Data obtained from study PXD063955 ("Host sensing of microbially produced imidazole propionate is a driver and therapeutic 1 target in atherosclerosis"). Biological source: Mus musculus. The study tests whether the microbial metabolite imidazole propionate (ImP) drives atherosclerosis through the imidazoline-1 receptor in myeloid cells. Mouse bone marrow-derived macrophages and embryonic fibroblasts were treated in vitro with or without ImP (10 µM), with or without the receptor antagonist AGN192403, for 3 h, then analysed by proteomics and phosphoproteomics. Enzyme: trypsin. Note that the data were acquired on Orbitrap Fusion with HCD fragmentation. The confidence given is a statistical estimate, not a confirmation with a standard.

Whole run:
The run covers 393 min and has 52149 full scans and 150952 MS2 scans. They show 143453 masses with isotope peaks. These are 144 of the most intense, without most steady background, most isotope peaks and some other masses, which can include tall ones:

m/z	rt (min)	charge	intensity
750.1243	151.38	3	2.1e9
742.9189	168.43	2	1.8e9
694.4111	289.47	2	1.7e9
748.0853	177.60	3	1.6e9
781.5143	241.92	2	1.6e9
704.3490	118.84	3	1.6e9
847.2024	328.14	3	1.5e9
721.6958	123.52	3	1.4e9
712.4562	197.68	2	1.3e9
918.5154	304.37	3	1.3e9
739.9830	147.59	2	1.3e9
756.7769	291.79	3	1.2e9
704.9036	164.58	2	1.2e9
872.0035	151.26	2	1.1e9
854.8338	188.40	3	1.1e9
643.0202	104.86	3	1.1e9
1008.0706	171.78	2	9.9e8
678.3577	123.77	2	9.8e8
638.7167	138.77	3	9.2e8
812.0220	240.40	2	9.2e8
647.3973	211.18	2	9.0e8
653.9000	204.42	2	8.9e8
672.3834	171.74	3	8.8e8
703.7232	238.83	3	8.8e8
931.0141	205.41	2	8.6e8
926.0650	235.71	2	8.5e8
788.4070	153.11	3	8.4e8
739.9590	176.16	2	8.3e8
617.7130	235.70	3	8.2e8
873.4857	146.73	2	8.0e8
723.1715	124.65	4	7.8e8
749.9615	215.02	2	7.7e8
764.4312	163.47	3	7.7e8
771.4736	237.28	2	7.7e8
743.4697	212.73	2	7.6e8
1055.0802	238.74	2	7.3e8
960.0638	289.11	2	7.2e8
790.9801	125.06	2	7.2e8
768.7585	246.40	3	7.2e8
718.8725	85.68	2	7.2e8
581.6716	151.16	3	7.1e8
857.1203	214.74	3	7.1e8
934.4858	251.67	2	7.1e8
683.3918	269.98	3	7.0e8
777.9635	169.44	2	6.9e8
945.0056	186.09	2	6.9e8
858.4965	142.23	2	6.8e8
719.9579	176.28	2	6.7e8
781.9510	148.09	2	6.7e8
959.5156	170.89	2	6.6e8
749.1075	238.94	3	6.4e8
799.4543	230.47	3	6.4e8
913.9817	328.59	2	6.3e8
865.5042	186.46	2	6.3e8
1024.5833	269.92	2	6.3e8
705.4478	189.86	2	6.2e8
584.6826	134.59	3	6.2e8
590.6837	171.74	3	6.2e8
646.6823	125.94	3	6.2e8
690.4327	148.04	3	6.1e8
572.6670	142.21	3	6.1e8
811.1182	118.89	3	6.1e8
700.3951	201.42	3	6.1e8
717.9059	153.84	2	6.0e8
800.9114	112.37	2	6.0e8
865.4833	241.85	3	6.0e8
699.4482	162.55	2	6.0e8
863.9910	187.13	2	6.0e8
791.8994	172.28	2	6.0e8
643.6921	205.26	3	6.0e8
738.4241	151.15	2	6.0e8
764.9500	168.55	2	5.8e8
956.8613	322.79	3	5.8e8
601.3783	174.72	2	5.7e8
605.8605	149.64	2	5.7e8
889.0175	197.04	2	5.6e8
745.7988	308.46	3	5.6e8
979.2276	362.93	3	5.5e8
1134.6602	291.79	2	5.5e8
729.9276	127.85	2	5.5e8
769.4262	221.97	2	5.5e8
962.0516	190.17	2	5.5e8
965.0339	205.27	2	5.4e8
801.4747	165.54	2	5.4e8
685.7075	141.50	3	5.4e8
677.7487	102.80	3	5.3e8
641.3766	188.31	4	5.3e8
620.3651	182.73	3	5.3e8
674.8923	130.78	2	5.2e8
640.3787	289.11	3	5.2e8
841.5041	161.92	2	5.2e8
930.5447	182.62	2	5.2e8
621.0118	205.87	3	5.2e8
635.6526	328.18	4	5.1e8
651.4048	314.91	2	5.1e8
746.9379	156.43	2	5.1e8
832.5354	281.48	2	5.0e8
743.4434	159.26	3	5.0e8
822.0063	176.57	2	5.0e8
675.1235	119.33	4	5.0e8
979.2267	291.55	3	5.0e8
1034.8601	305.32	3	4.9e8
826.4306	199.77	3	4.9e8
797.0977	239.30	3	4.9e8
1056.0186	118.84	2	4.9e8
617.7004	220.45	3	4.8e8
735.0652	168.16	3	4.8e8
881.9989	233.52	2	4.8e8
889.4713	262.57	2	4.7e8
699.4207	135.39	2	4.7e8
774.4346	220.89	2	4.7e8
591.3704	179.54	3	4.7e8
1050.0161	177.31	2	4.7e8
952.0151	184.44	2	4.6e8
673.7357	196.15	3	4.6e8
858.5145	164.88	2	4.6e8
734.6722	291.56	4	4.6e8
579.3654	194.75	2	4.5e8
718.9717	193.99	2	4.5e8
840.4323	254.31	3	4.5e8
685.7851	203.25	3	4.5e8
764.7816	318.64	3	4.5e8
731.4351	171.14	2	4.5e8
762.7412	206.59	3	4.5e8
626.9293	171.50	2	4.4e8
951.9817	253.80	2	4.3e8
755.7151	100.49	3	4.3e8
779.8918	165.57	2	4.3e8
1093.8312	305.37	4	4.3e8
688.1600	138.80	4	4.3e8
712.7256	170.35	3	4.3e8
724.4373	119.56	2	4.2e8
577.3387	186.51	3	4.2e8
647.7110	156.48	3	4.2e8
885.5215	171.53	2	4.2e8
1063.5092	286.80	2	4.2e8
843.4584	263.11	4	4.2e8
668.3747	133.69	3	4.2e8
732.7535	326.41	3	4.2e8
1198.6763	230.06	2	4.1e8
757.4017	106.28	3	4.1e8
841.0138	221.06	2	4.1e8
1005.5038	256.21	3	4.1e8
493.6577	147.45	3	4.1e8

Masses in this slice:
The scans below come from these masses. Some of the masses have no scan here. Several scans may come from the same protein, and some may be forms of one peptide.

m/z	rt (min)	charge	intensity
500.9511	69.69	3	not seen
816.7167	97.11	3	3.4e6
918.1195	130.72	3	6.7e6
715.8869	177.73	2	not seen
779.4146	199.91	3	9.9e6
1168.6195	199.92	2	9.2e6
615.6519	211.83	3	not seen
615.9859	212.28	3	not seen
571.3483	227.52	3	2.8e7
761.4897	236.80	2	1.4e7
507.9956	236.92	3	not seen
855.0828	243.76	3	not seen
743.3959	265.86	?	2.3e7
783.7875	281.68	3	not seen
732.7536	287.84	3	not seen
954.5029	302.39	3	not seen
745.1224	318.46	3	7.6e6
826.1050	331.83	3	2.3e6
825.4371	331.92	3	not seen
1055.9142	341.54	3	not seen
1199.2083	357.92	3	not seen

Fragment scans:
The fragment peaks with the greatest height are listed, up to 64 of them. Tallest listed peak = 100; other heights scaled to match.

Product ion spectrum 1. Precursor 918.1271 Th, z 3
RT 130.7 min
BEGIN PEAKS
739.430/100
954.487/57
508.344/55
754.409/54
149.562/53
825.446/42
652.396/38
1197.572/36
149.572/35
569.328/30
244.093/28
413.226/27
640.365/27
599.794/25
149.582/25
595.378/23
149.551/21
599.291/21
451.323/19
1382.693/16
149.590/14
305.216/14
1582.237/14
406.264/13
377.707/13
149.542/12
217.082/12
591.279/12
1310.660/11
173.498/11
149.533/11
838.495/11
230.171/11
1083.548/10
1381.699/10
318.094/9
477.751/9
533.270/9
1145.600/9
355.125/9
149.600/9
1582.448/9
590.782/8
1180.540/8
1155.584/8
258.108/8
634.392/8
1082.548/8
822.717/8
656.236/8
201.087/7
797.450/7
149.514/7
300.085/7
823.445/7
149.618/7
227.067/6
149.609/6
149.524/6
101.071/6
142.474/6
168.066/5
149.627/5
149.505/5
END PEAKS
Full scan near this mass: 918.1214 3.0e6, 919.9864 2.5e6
Proposed peptide: (+304.21)-TYANAEQDLASEDDSVSGSGK(+304.21)
Conf.: probable, 90%
Not ruled out: none found
Source protein: Multidrug resistance-associated protein 1 (Abcc1, O35379)
Assigned peaks:
451.323  y1
508.344  y2
595.378  y3
652.396  y4
739.430  y5
838.495  y6
1155.584  y9
406.264  b1
569.328  b2
640.365  b3
754.409  b4
825.446  b5
954.487  b6
1082.548  b7
1197.572  b8
1310.660  b9
1381.699  b10
634.392  y4-H2O
1180.540  b8-NH3
797.450  a5
201.087  AE internal
217.082  SE internal
244.093  QD internal
258.108  EQ internal
300.085  DDS-H2O internal
318.094  DDS internal
101.071  imm Q
305.216  intact tag
1083.548  b7+i
1382.693  b10+i

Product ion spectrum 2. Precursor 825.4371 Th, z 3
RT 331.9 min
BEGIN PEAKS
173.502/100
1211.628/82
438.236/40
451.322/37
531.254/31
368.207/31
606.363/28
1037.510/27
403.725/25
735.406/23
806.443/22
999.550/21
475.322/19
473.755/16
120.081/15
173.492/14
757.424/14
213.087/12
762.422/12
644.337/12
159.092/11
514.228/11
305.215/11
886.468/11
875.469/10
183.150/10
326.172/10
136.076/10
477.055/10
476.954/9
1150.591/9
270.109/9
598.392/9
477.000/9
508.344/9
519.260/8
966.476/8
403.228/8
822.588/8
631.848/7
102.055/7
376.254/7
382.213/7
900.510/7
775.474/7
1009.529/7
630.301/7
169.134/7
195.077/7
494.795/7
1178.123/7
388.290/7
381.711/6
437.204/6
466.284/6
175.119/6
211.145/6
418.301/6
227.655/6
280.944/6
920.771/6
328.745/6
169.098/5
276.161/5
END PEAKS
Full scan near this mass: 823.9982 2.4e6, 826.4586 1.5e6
Proposed peptide: (+304.21)-AVMEAC(+57.02)ALLPDLEILPSGDR
Conf.: secure, 99%
Not ruled out: none found
Source protein: Multidrug resistance-associated protein 1 (Abcc1, O35379)
Assigned peaks:
175.119  y1
531.254  y5
644.337  y6
757.424  y7
886.468  y8
999.550  y9
1211.628  y11
376.254  b1
475.322  b2
606.363  b3
735.406  b4
806.443  b5
966.476  b6
1037.510  b7
1150.591  b8
514.228  y5-NH3
326.172  LPD internal
102.055  imm E
305.215  intact tag

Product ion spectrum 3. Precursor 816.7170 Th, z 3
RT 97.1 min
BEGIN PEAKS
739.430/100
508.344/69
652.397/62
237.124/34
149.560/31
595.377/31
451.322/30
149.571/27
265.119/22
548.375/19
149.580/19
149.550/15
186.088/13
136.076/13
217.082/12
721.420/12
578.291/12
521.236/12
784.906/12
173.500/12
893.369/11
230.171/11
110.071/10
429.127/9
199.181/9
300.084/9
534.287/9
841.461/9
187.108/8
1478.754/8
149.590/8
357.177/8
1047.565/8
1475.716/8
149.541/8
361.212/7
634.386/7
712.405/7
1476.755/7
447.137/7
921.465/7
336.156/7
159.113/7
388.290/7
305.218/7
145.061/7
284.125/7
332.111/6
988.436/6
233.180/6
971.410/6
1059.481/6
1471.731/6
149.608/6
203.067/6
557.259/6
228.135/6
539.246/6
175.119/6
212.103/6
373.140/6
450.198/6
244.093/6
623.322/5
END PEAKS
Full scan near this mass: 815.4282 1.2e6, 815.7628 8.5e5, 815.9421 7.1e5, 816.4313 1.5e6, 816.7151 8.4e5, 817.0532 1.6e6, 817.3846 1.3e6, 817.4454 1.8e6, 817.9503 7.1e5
Relative to scan 1, the neutral mass is about 304.23 Da lighter. The peaks in common include scan 1's y1, y2, y3, y4 and y5.
Proposed peptide: TYANAEQDLASEDDSVSGSGK(+304.21)
Conf.: secure, 99%
Not ruled out: none found
Source protein: Multidrug resistance-associated protein 1 (Abcc1, O35379)
Assigned peaks:
451.322  y1
508.344  y2
595.377  y3
652.397  y4
739.430  y5
578.291  y9²⁺
265.119  b2
336.156  b3
450.198  b4
521.236  b5
893.369  b8
634.386  y4-H2O
721.420  y5-H2O
361.212  y5-H2O²⁺
988.436  b9-H2O
1059.481  b10-H2O
237.124  a2
145.061  SG internal
159.113  SV-CO internal
186.088  AN internal
187.108  SV internal
203.067  DS internal
217.082  SE internal
244.093  QD internal
332.111  SED internal
357.177  QDL internal
373.140  EQD internal
447.137  SEDD internal
136.076  imm Y
305.218  intact tag

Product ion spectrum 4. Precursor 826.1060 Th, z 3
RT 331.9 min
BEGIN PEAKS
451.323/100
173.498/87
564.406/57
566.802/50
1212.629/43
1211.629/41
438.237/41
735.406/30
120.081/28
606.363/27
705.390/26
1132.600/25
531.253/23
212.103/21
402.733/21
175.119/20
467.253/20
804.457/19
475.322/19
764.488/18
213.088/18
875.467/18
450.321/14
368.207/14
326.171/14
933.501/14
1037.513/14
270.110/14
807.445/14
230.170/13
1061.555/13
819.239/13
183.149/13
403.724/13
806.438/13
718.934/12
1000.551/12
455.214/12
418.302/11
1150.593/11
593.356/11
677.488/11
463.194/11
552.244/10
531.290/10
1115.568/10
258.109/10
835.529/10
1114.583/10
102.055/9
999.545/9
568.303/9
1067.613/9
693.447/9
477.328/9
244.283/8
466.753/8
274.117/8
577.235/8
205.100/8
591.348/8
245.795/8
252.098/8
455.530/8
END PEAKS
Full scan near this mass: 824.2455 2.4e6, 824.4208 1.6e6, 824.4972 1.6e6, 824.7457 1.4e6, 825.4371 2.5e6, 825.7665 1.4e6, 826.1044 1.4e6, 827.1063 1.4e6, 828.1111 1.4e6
Proposed peptide: (+304.21)-AVMEAC(+57.02)ALLPDLEILPSGDR via the M+2 peak
Conf.: secure, 99%
Not ruled out: none found
Source protein: Multidrug resistance-associated protein 1 (Abcc1, O35379)
Assigned peaks:
175.119  y1
531.253  y5
999.545  y9
1114.583  y10
1211.629  y11
475.322  b2
606.363  b3
735.406  b4
806.438  b5
1037.513  b7
1150.593  b8
326.171  LPD internal
455.214  PDLE internal
568.303  PDLEI internal
102.055  imm E
807.445  b5+i
1000.551  y9+i
1212.629  y11+i

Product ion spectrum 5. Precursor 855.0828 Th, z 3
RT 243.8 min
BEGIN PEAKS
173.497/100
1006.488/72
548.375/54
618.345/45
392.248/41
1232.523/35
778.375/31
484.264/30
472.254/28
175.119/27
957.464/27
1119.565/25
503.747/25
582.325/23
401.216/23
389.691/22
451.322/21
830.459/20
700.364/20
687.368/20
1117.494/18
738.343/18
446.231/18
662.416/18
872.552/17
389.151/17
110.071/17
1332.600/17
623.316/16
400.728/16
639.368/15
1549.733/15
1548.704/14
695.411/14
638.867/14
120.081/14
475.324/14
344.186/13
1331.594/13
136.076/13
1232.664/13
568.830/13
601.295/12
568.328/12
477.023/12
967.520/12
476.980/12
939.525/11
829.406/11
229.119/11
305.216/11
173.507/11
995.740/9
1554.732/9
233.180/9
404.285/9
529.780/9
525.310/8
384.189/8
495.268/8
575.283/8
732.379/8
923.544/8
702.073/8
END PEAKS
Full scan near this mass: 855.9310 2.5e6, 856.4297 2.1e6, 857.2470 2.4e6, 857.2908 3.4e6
Proposed peptide: (+304.21)-SPEC(+57.02)LDLLVDC(+57.02)GAEVEAPER
Conf.: secure, 99%
Not ruled out: none found
Source protein: Nuclear factor NF-kappa-B p100 subunit (Nfkb2, Q9WTK5)
Assigned peaks:
175.119  y1
401.216  y3
472.254  y4
601.295  y5
700.364  y6
829.406  y7
957.464  y9
1117.494  y10
1232.523  y11
1331.594  y12
392.248  b1
618.345  b3
778.375  b4
1006.488  b6
1119.565  b7
1232.664  b8
384.189  y3-NH3
389.151  C(+57.02)LD internal
305.216  intact tag
1332.600  y12+i

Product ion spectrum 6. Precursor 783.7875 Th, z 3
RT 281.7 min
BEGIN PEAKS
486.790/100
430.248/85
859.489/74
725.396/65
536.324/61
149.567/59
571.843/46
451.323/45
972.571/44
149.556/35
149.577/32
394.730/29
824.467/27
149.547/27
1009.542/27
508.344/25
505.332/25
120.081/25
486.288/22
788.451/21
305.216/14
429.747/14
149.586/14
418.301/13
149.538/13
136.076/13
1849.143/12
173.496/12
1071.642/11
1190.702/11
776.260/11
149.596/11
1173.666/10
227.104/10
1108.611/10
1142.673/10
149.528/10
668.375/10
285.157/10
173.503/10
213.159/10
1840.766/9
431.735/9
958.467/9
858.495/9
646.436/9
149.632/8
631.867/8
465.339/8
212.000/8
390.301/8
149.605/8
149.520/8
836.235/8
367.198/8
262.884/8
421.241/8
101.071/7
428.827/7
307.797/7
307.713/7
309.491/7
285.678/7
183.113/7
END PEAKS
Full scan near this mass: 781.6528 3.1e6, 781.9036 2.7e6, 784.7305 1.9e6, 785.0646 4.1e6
Proposed peptide: (+304.21)-SIPEGALVAVVGQVGC(+57.02)GK(+304.21)
Conf.: secure, 98%
Not ruled out: none found
Source protein: Multidrug resistance-associated protein 1 (Abcc1, O35379)
Assigned peaks:
451.323  y1
508.344  y2
668.375  y3
725.396  y4
824.467  y5
1009.542  y7
1108.611  y8
505.332  b2
788.451  b5
859.489  b6
972.571  b7
1071.642  b8
1142.673  b9
285.157  VGQ internal
101.071  imm Q
305.216  intact tag

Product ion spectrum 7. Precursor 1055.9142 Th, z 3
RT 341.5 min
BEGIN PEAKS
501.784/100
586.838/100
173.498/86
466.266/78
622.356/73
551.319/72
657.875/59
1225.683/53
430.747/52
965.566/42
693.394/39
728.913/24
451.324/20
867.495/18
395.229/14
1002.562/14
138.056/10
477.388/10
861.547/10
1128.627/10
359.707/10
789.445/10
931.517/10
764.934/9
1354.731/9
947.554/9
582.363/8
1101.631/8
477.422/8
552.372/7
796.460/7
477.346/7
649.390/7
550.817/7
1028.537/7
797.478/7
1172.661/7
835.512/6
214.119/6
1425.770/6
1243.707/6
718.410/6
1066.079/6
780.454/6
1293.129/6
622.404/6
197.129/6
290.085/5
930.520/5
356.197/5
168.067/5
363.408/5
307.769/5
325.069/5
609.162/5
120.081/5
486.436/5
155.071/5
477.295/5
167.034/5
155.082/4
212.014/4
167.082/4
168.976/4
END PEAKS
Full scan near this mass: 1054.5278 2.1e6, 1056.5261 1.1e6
Proposed peptide: (+304.21)-EAAAAAAAAVAAAAAAAAAAEPYPASGTTK(+304.21)
Conf.: probable, 90%
Not ruled out: none found
Source protein: RNA demethylase ALKBH5 (Alkbh5, Q3TSG4)
Assigned peaks:
451.324  y1
552.372  y2
797.478  y5
965.566  y7
1128.627  y8
1225.683  y9
1354.731  y10
1425.770  y11
718.410  b5
789.445  b6
931.517  b8
1002.562  b9
1101.631  b10
1172.661  b11
1243.707  b12
780.454  y5-NH3
947.554  y7-H2O
477.295  a2
214.119  AAA internal

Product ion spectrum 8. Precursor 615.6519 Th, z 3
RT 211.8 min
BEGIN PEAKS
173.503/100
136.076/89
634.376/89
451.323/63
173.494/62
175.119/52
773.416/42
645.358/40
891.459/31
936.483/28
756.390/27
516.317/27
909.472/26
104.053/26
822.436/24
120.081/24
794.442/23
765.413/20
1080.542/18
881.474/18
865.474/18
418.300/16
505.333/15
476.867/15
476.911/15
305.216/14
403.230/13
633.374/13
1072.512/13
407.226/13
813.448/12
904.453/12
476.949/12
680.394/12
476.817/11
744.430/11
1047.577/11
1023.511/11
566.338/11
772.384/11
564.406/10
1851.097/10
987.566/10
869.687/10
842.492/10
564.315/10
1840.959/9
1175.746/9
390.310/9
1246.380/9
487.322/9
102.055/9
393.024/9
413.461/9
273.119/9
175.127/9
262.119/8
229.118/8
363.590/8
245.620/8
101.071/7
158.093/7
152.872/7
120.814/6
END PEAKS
Proposed peptide: (+304.21)-ISEMGSYQELLDR
Conf.: secure, 99%
Not ruled out: none found
Source protein: Multidrug resistance-associated protein 1 (Abcc1, O35379)
Assigned peaks:
175.119  y1
403.230  y3
516.317  y4
645.358  y5
773.416  y6
936.483  y7
1023.511  y8
1080.542  y9
418.300  b1
505.333  b2
634.376  b3
765.413  b4
822.436  b5
909.472  b6
158.093  y1-NH3
273.119  y2-NH3
756.390  y6-NH3
487.322  b2-H2O
891.459  b6-H2O
390.310  a1
794.442  a5
881.474  a6
229.118  LD internal
101.071  imm Q
102.055  imm E
104.053  imm M
136.076  imm Y
305.216  intact tag

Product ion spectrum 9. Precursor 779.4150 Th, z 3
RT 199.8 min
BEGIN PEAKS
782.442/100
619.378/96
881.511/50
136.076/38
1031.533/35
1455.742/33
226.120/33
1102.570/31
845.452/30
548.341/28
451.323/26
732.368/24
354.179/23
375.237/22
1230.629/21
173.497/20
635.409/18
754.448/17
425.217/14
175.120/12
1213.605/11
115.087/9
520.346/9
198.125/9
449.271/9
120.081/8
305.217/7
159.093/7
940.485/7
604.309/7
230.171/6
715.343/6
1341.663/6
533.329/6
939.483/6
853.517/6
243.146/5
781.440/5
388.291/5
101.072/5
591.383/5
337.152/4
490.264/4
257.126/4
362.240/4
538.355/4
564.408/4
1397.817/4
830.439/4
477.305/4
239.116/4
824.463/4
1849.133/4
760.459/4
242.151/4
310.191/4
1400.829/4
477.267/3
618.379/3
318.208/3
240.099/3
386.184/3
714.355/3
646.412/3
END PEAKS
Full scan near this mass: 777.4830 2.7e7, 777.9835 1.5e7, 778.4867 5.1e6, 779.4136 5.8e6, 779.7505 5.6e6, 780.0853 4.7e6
Proposed peptide: (+304.21)-GSVAYVPQQAWIQNDSLR
Conf.: secure, 99%
Not ruled out: none found
Source protein: Multidrug resistance-associated protein 1 (Abcc1, O35379)
Assigned peaks:
175.120  y1
375.237  y3
490.264  y4
604.309  y5
732.368  y6
845.452  y7
1031.533  y8
1102.570  y9
1230.629  y10
1455.742  y12
362.240  b1
449.271  b2
548.341  b3
619.378  b4
782.442  b5
881.511  b6
714.355  y6-H2O
715.343  y6-NH3
1213.605  y10-NH3
1341.663  y11-NH3
520.346  a3
591.383  a4
754.448  a5
853.517  a6
198.125  PQ-CO internal
226.120  PQ internal
242.151  IQ internal
257.126  QQ internal
354.179  PQQ internal
386.184  QAW internal
425.217  PQQA internal
101.072  imm Q
136.076  imm Y
159.093  imm W
305.217  intact tag

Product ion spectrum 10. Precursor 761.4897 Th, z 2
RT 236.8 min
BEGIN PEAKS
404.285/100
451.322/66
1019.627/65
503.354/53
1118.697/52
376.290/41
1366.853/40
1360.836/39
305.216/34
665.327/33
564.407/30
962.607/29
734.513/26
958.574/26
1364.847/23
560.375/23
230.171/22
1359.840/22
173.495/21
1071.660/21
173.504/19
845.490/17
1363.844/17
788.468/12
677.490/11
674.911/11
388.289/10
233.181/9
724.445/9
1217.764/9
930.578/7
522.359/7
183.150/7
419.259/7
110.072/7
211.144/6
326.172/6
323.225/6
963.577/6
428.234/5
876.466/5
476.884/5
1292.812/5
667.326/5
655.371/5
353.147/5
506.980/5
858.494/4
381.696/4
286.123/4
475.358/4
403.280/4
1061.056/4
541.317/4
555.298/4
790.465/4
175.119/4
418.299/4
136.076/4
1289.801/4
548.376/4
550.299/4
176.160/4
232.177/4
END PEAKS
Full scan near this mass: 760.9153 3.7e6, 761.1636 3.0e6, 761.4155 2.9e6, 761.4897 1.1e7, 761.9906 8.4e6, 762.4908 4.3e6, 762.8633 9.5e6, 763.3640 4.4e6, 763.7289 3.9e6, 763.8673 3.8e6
Proposed peptide: (+304.21)-VVGPMGLLK(+304.21)
Conf.: secure, 99%
Not ruled out: none found
Source protein: Multidrug resistance-associated protein 1 (Abcc1, O35379)
Assigned peaks:
451.322  y1
564.407  y2
677.490  y3
734.513  y4
962.607  y6
1019.627  y7
1118.697  y8
404.285  b1
503.354  b2
560.375  b3
788.468  b5
845.490  b6
958.574  b7
1071.660  b8
376.290  a1
475.358  a2
930.578  a7
286.123  GPM internal
305.216  intact tag

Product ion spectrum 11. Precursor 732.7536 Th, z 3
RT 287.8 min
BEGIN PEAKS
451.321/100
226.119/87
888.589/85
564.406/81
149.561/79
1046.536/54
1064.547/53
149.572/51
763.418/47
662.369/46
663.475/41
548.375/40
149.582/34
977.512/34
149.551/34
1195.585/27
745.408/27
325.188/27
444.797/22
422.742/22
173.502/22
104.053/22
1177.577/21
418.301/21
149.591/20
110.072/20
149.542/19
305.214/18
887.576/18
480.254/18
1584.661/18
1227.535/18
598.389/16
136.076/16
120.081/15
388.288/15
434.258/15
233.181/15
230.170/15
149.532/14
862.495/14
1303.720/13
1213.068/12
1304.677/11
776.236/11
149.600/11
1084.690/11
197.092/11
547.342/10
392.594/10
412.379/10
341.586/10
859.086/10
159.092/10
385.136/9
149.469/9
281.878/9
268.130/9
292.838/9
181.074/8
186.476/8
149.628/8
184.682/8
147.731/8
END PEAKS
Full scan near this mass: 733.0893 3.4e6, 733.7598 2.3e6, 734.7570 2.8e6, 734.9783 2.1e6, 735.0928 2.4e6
Proposed peptide: (+304.21)-ELDTVDSMIPQVIK(+304.21)
Conf.: secure, 99%
Not ruled out: none found
Source protein: Multidrug resistance-associated protein 1 (Abcc1, O35379)
Assigned peaks:
451.321  y1
564.406  y2
663.475  y3
888.589  y5
444.797  y5²⁺
434.258  b1
547.342  b2
662.369  b3
763.418  b4
977.512  b6
1064.547  b7
1195.585  b8
745.408  b4-H2O
1046.536  b7-H2O
1177.577  b8-H2O
226.119  PQ internal
325.188  PQV internal
104.053  imm M
305.214  intact tag

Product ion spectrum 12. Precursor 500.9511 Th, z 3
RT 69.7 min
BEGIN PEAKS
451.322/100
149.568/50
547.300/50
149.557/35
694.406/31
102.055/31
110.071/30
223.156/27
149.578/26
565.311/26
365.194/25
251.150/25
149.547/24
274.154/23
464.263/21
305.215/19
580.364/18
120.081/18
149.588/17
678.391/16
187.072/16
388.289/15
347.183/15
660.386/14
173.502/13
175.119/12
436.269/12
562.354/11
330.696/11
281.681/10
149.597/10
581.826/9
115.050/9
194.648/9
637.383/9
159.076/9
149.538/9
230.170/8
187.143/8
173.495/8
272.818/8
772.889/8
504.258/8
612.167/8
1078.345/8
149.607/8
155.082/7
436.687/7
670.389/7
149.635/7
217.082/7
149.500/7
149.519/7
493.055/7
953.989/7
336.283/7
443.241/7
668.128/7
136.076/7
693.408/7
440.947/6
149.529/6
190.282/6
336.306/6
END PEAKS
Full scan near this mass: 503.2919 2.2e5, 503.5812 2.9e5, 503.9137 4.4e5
Proposed peptide: HINVTIEGGEK(+304.21)
Conf.: secure, 99%
Not ruled out: none found
Source protein: Multidrug resistance-associated protein 1 (Abcc1, O35379)
Assigned peaks:
451.322  y1
580.364  y2
637.383  y3
694.406  y4
251.150  b2
365.194  b3
464.263  b4
565.311  b5
678.391  b6
562.354  y2-H2O
281.681  y2-H2O²⁺
347.183  b3-H2O
547.300  b5-H2O
274.154  b5-H2O²⁺
660.386  b6-H2O
330.696  b6-H2O²⁺
223.156  a2
436.269  a4
115.050  GG internal
159.076  EG-CO internal
187.072  EG internal
102.055  imm E
110.071  imm H
305.215  intact tag

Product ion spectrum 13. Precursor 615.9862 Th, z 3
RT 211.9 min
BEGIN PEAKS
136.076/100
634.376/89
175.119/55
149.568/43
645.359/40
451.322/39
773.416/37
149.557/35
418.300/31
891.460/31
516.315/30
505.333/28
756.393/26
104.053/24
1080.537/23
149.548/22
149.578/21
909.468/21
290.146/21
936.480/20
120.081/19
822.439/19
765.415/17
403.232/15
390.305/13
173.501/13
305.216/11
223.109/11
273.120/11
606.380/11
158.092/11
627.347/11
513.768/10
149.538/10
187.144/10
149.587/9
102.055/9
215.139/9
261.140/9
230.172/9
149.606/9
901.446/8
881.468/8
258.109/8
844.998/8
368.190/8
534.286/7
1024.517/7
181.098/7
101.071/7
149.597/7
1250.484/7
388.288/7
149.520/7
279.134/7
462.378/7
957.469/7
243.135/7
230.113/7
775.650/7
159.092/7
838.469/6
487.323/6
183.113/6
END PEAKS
Proposed peptide: (+304.21)-ISEMGSYQELLDR via the M+1 peak
Conf.: secure, 99%
Not ruled out: none found
Source protein: Multidrug resistance-associated protein 1 (Abcc1, O35379)
Assigned peaks:
175.119  y1
290.146  y2
403.232  y3
516.315  y4
645.359  y5
773.416  y6
936.480  y7
1080.537  y9
418.300  b1
505.333  b2
634.376  b3
765.415  b4
822.439  b5
909.468  b6
158.092  y1-NH3
273.120  y2-NH3
627.347  y5-H2O
756.393  y6-NH3
487.323  b2-H2O
891.460  b6-H2O
390.305  a1
606.380  a3
215.139  EL-CO internal
230.113  QE-CO internal
243.135  EL internal
258.109  QE internal
101.071  imm Q
102.055  imm E
104.053  imm M
136.076  imm Y
305.216  intact tag

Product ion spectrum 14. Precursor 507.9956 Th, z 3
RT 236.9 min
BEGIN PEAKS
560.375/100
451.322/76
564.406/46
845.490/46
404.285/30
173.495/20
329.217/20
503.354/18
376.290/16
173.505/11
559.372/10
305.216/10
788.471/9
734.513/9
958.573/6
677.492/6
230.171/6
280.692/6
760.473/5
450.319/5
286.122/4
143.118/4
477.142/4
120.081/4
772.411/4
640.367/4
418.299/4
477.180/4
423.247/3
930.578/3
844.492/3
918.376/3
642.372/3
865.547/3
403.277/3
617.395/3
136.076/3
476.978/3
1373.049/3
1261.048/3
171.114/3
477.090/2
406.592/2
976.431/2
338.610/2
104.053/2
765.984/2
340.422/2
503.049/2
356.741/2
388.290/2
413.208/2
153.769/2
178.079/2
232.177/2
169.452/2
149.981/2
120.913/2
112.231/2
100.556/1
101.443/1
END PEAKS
The same neutral mass as scan 10, at another charge and at about the same time. Recurring here: scan 10's b3, b5, b6, b7, y1, y2, y3 and y4.
Proposed peptide: (+304.21)-VVGPMGLLK(+304.21)
Conf.: secure, 99%
Not ruled out: none found
Source protein: Multidrug resistance-associated protein 1 (Abcc1, O35379)
Assigned peaks:
451.322  y1
564.406  y2
677.492  y3
734.513  y4
865.547  y5
404.285  b1
503.354  b2
560.375  b3
788.471  b5
845.490  b6
958.573  b7
376.290  a1
760.473  a5
930.578  a7
143.118  GL-CO internal
171.114  GL internal
286.122  GPM internal
104.053  imm M
305.216  intact tag

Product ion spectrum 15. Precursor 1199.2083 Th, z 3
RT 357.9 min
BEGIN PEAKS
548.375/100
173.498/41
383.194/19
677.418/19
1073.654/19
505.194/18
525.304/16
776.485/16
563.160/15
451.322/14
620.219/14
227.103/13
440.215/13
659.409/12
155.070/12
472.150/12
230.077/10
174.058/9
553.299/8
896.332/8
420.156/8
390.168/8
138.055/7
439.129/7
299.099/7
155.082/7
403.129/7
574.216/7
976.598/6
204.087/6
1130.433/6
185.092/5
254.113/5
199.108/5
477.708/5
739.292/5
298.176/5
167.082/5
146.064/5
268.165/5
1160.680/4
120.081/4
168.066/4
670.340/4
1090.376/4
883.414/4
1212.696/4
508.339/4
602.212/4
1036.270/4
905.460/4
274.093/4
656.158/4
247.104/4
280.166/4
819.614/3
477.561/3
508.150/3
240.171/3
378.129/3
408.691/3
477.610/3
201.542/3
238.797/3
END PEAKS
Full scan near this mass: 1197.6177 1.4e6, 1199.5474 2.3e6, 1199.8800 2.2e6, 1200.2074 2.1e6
Proposed peptide: (+42.01)-MDNC(+57.02)YDPGLDGIPEYDDFEFSPSIVEPK(+304.21)
Conf.: probable, 90%
Not ruled out: none found
Source protein: Nuclear factor NF-kappa-B p100 subunit (Nfkb2, Q9WTK5)
Assigned peaks:
451.322  y1
548.375  y2
677.418  y3
776.485  y4
976.598  y6
1073.654  y7
1160.680  y8
174.058  b1
403.129  b3
563.160  b4
659.409  y3-H2O
146.064  a1
268.165  PGL internal
280.166  PSI-H2O internal
298.176  PSI internal
378.129  DDF internal
383.194  DPGL internal
390.168  PEY internal
439.129  C(+57.02)YD internal
440.215  PGLDG internal
505.194  PEYD internal
553.299  PGLDGI internal
620.219  PEYDD internal
120.081  imm F

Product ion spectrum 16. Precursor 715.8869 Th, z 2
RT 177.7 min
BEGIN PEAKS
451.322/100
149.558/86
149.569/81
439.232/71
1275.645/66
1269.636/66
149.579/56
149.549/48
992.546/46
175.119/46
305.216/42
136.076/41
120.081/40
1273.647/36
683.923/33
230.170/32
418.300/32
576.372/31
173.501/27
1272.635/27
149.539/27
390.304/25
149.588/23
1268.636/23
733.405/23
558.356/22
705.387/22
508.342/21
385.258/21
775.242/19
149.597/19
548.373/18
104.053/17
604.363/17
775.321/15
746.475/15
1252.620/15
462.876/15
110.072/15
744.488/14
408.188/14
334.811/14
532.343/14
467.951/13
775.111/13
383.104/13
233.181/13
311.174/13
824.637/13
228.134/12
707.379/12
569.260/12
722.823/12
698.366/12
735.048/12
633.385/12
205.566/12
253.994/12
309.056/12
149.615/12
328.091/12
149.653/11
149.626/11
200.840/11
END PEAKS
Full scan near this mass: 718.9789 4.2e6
Proposed peptide: (+304.21)-LNTIMDYTR
Conf.: secure, 99%
Not ruled out: none found
Source protein: Multidrug resistance-associated protein 1 (Abcc1, O35379)
Assigned peaks:
175.119  y1
439.232  y3
418.300  b1
532.343  b2
633.385  b3
746.475  b4
992.546  b6
390.304  a1
707.379  parent-NH3²⁺
104.053  imm M
136.076  imm Y
305.216  intact tag

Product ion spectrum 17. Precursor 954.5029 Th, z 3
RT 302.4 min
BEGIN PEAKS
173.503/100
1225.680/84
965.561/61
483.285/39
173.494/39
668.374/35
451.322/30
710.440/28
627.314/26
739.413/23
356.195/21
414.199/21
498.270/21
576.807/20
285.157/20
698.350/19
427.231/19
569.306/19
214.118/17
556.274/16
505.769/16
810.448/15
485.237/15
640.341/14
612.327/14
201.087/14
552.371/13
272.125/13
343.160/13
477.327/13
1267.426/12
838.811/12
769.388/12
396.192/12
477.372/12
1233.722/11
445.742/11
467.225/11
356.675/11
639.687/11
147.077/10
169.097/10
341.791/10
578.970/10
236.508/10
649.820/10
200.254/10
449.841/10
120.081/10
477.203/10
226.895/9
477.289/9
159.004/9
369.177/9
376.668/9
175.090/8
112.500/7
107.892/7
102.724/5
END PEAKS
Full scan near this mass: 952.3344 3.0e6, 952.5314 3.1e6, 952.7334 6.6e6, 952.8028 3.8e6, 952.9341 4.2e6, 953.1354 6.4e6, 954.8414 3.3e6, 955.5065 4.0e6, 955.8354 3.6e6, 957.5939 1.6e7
Relative to scan 7, this peptide measures about 304.23 Da lighter. The peaks in common include scan 7's y1, y2, y7 and y9.
Proposed peptide: EAAAAAAAAVAAAAAAAAAAEPYPASGTTK(+304.21)
Conf.: probable, 90%
Not ruled out: none found
Source protein: RNA demethylase ALKBH5 (Alkbh5, Q3TSG4)
Assigned peaks:
451.322  y1
552.371  y2
710.440  y4
965.561  y7
483.285  y7²⁺
1225.680  y9
201.087  b2
272.125  b3
343.160  b4
414.199  b5
485.237  b6
556.274  b7
627.314  b8
698.350  b9
396.192  b5-H2O
467.225  b6-H2O
214.118  AAA internal
285.157  AAAA internal
369.177  AAEP internal

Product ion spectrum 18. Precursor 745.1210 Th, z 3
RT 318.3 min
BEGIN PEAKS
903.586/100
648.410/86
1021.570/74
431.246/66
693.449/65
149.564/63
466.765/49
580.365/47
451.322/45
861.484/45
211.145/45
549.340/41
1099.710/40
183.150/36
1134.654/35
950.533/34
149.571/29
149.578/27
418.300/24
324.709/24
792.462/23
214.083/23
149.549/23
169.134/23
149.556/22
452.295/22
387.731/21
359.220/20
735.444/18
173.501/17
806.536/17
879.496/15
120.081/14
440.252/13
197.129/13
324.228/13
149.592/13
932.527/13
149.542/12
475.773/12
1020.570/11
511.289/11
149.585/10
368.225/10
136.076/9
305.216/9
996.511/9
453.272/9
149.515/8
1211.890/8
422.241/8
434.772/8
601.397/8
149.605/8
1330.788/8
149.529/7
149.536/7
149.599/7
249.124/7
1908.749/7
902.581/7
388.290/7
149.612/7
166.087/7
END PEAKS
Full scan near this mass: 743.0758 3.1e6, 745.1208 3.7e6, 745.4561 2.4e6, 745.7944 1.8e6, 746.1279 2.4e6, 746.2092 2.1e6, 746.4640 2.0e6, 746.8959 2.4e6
Proposed peptide: (+304.21)-LMVSGSAALPVPLLEK(+304.21)
Conf.: secure, 99%
Not ruled out: none found
Source protein: Malonate--CoA ligase ACSF3, mitochondrial (Acsf3, Q3URE1)
Assigned peaks:
451.322  y1
580.365  y2
693.449  y3
806.536  y4
903.586  y5
452.295  y5²⁺
1099.710  y7
418.300  b1
549.340  b2
648.410  b3
735.444  b4
792.462  b5
879.496  b6
950.533  b7
1021.570  b8
1134.654  b9
1330.788  b11
861.484  b6-H2O
932.527  b7-H2O
169.134  PV-CO internal
183.150  LP-CO internal
197.129  PV internal
211.145  LP internal
324.228  PLL internal
453.272  PLLE internal
305.216  intact tag

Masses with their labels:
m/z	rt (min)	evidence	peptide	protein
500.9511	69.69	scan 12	HINVTIEGGEK(+304.21)	Abcc1
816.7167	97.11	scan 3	TYANAEQDLASEDDSVSGSGK(+304.21)	Abcc1
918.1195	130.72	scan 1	(+304.21)-TYANAEQDLASEDDSVSGSGK(+304.21)	Abcc1
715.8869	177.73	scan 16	(+304.21)-LNTIMDYTR	Abcc1
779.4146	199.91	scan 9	(+304.21)-GSVAYVPQQAWIQNDSLR	Abcc1
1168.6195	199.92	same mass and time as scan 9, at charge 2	(+304.21)-GSVAYVPQQAWIQNDSLR	Abcc1
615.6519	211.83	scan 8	(+304.21)-ISEMGSYQELLDR	Abcc1
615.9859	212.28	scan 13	(+304.21)-ISEMGSYQELLDR via the M+1 peak	Abcc1
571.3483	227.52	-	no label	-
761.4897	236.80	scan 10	(+304.21)-VVGPMGLLK(+304.21)	Abcc1
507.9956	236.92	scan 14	(+304.21)-VVGPMGLLK(+304.21)	Abcc1
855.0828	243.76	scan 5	(+304.21)-SPEC(+57.02)LDLLVDC(+57.02)GAEVEAPER	Nfkb2
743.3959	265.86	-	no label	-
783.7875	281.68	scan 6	(+304.21)-SIPEGALVAVVGQVGC(+57.02)GK(+304.21)	Abcc1
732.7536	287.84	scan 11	(+304.21)-ELDTVDSMIPQVIK(+304.21)	Abcc1
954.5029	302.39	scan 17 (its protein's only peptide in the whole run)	EAAAAAAAAVAAAAAAAAAAEPYPASGTTK(+304.21)	Alkbh5 (rests on one peptide)
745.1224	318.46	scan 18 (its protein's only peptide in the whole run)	(+304.21)-LMVSGSAALPVPLLEK(+304.21)	Acsf3 (rests on one peptide)
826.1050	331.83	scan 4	(+304.21)-AVMEAC(+57.02)ALLPDLEILPSGDR via the M+2 peak	Abcc1
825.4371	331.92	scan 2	(+304.21)-AVMEAC(+57.02)ALLPDLEILPSGDR	Abcc1
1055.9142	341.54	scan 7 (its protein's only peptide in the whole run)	(+304.21)-EAAAAAAAAVAAAAAAAAAAEPYPASGTTK(+304.21)	Alkbh5 (rests on one peptide)
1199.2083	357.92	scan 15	(+42.01)-MDNC(+57.02)YDPGLDGIPEYDDFEFSPSIVEPK(+304.21)	Nfkb2

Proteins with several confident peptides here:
- Scans 1, 2, 3, 4, 6, 8, 9, 10, 11, 12, 13, 14 and 16: 9 peptides of Multidrug resistance-associated protein 1 (Abcc1, O35379). These scans cover residues 667-684, 706-723, 739-758, 810-818, 846-858, 868-888, 1076-1089, 1309-1319 and 1485-1493 of its 1528 residues.
- Scans 5 and 15: 2 peptides of Nuclear factor NF-kappa-B p100 subunit (Nfkb2, Q9WTK5). These scans cover residues 1-28 and 612-631 of its 899 residues.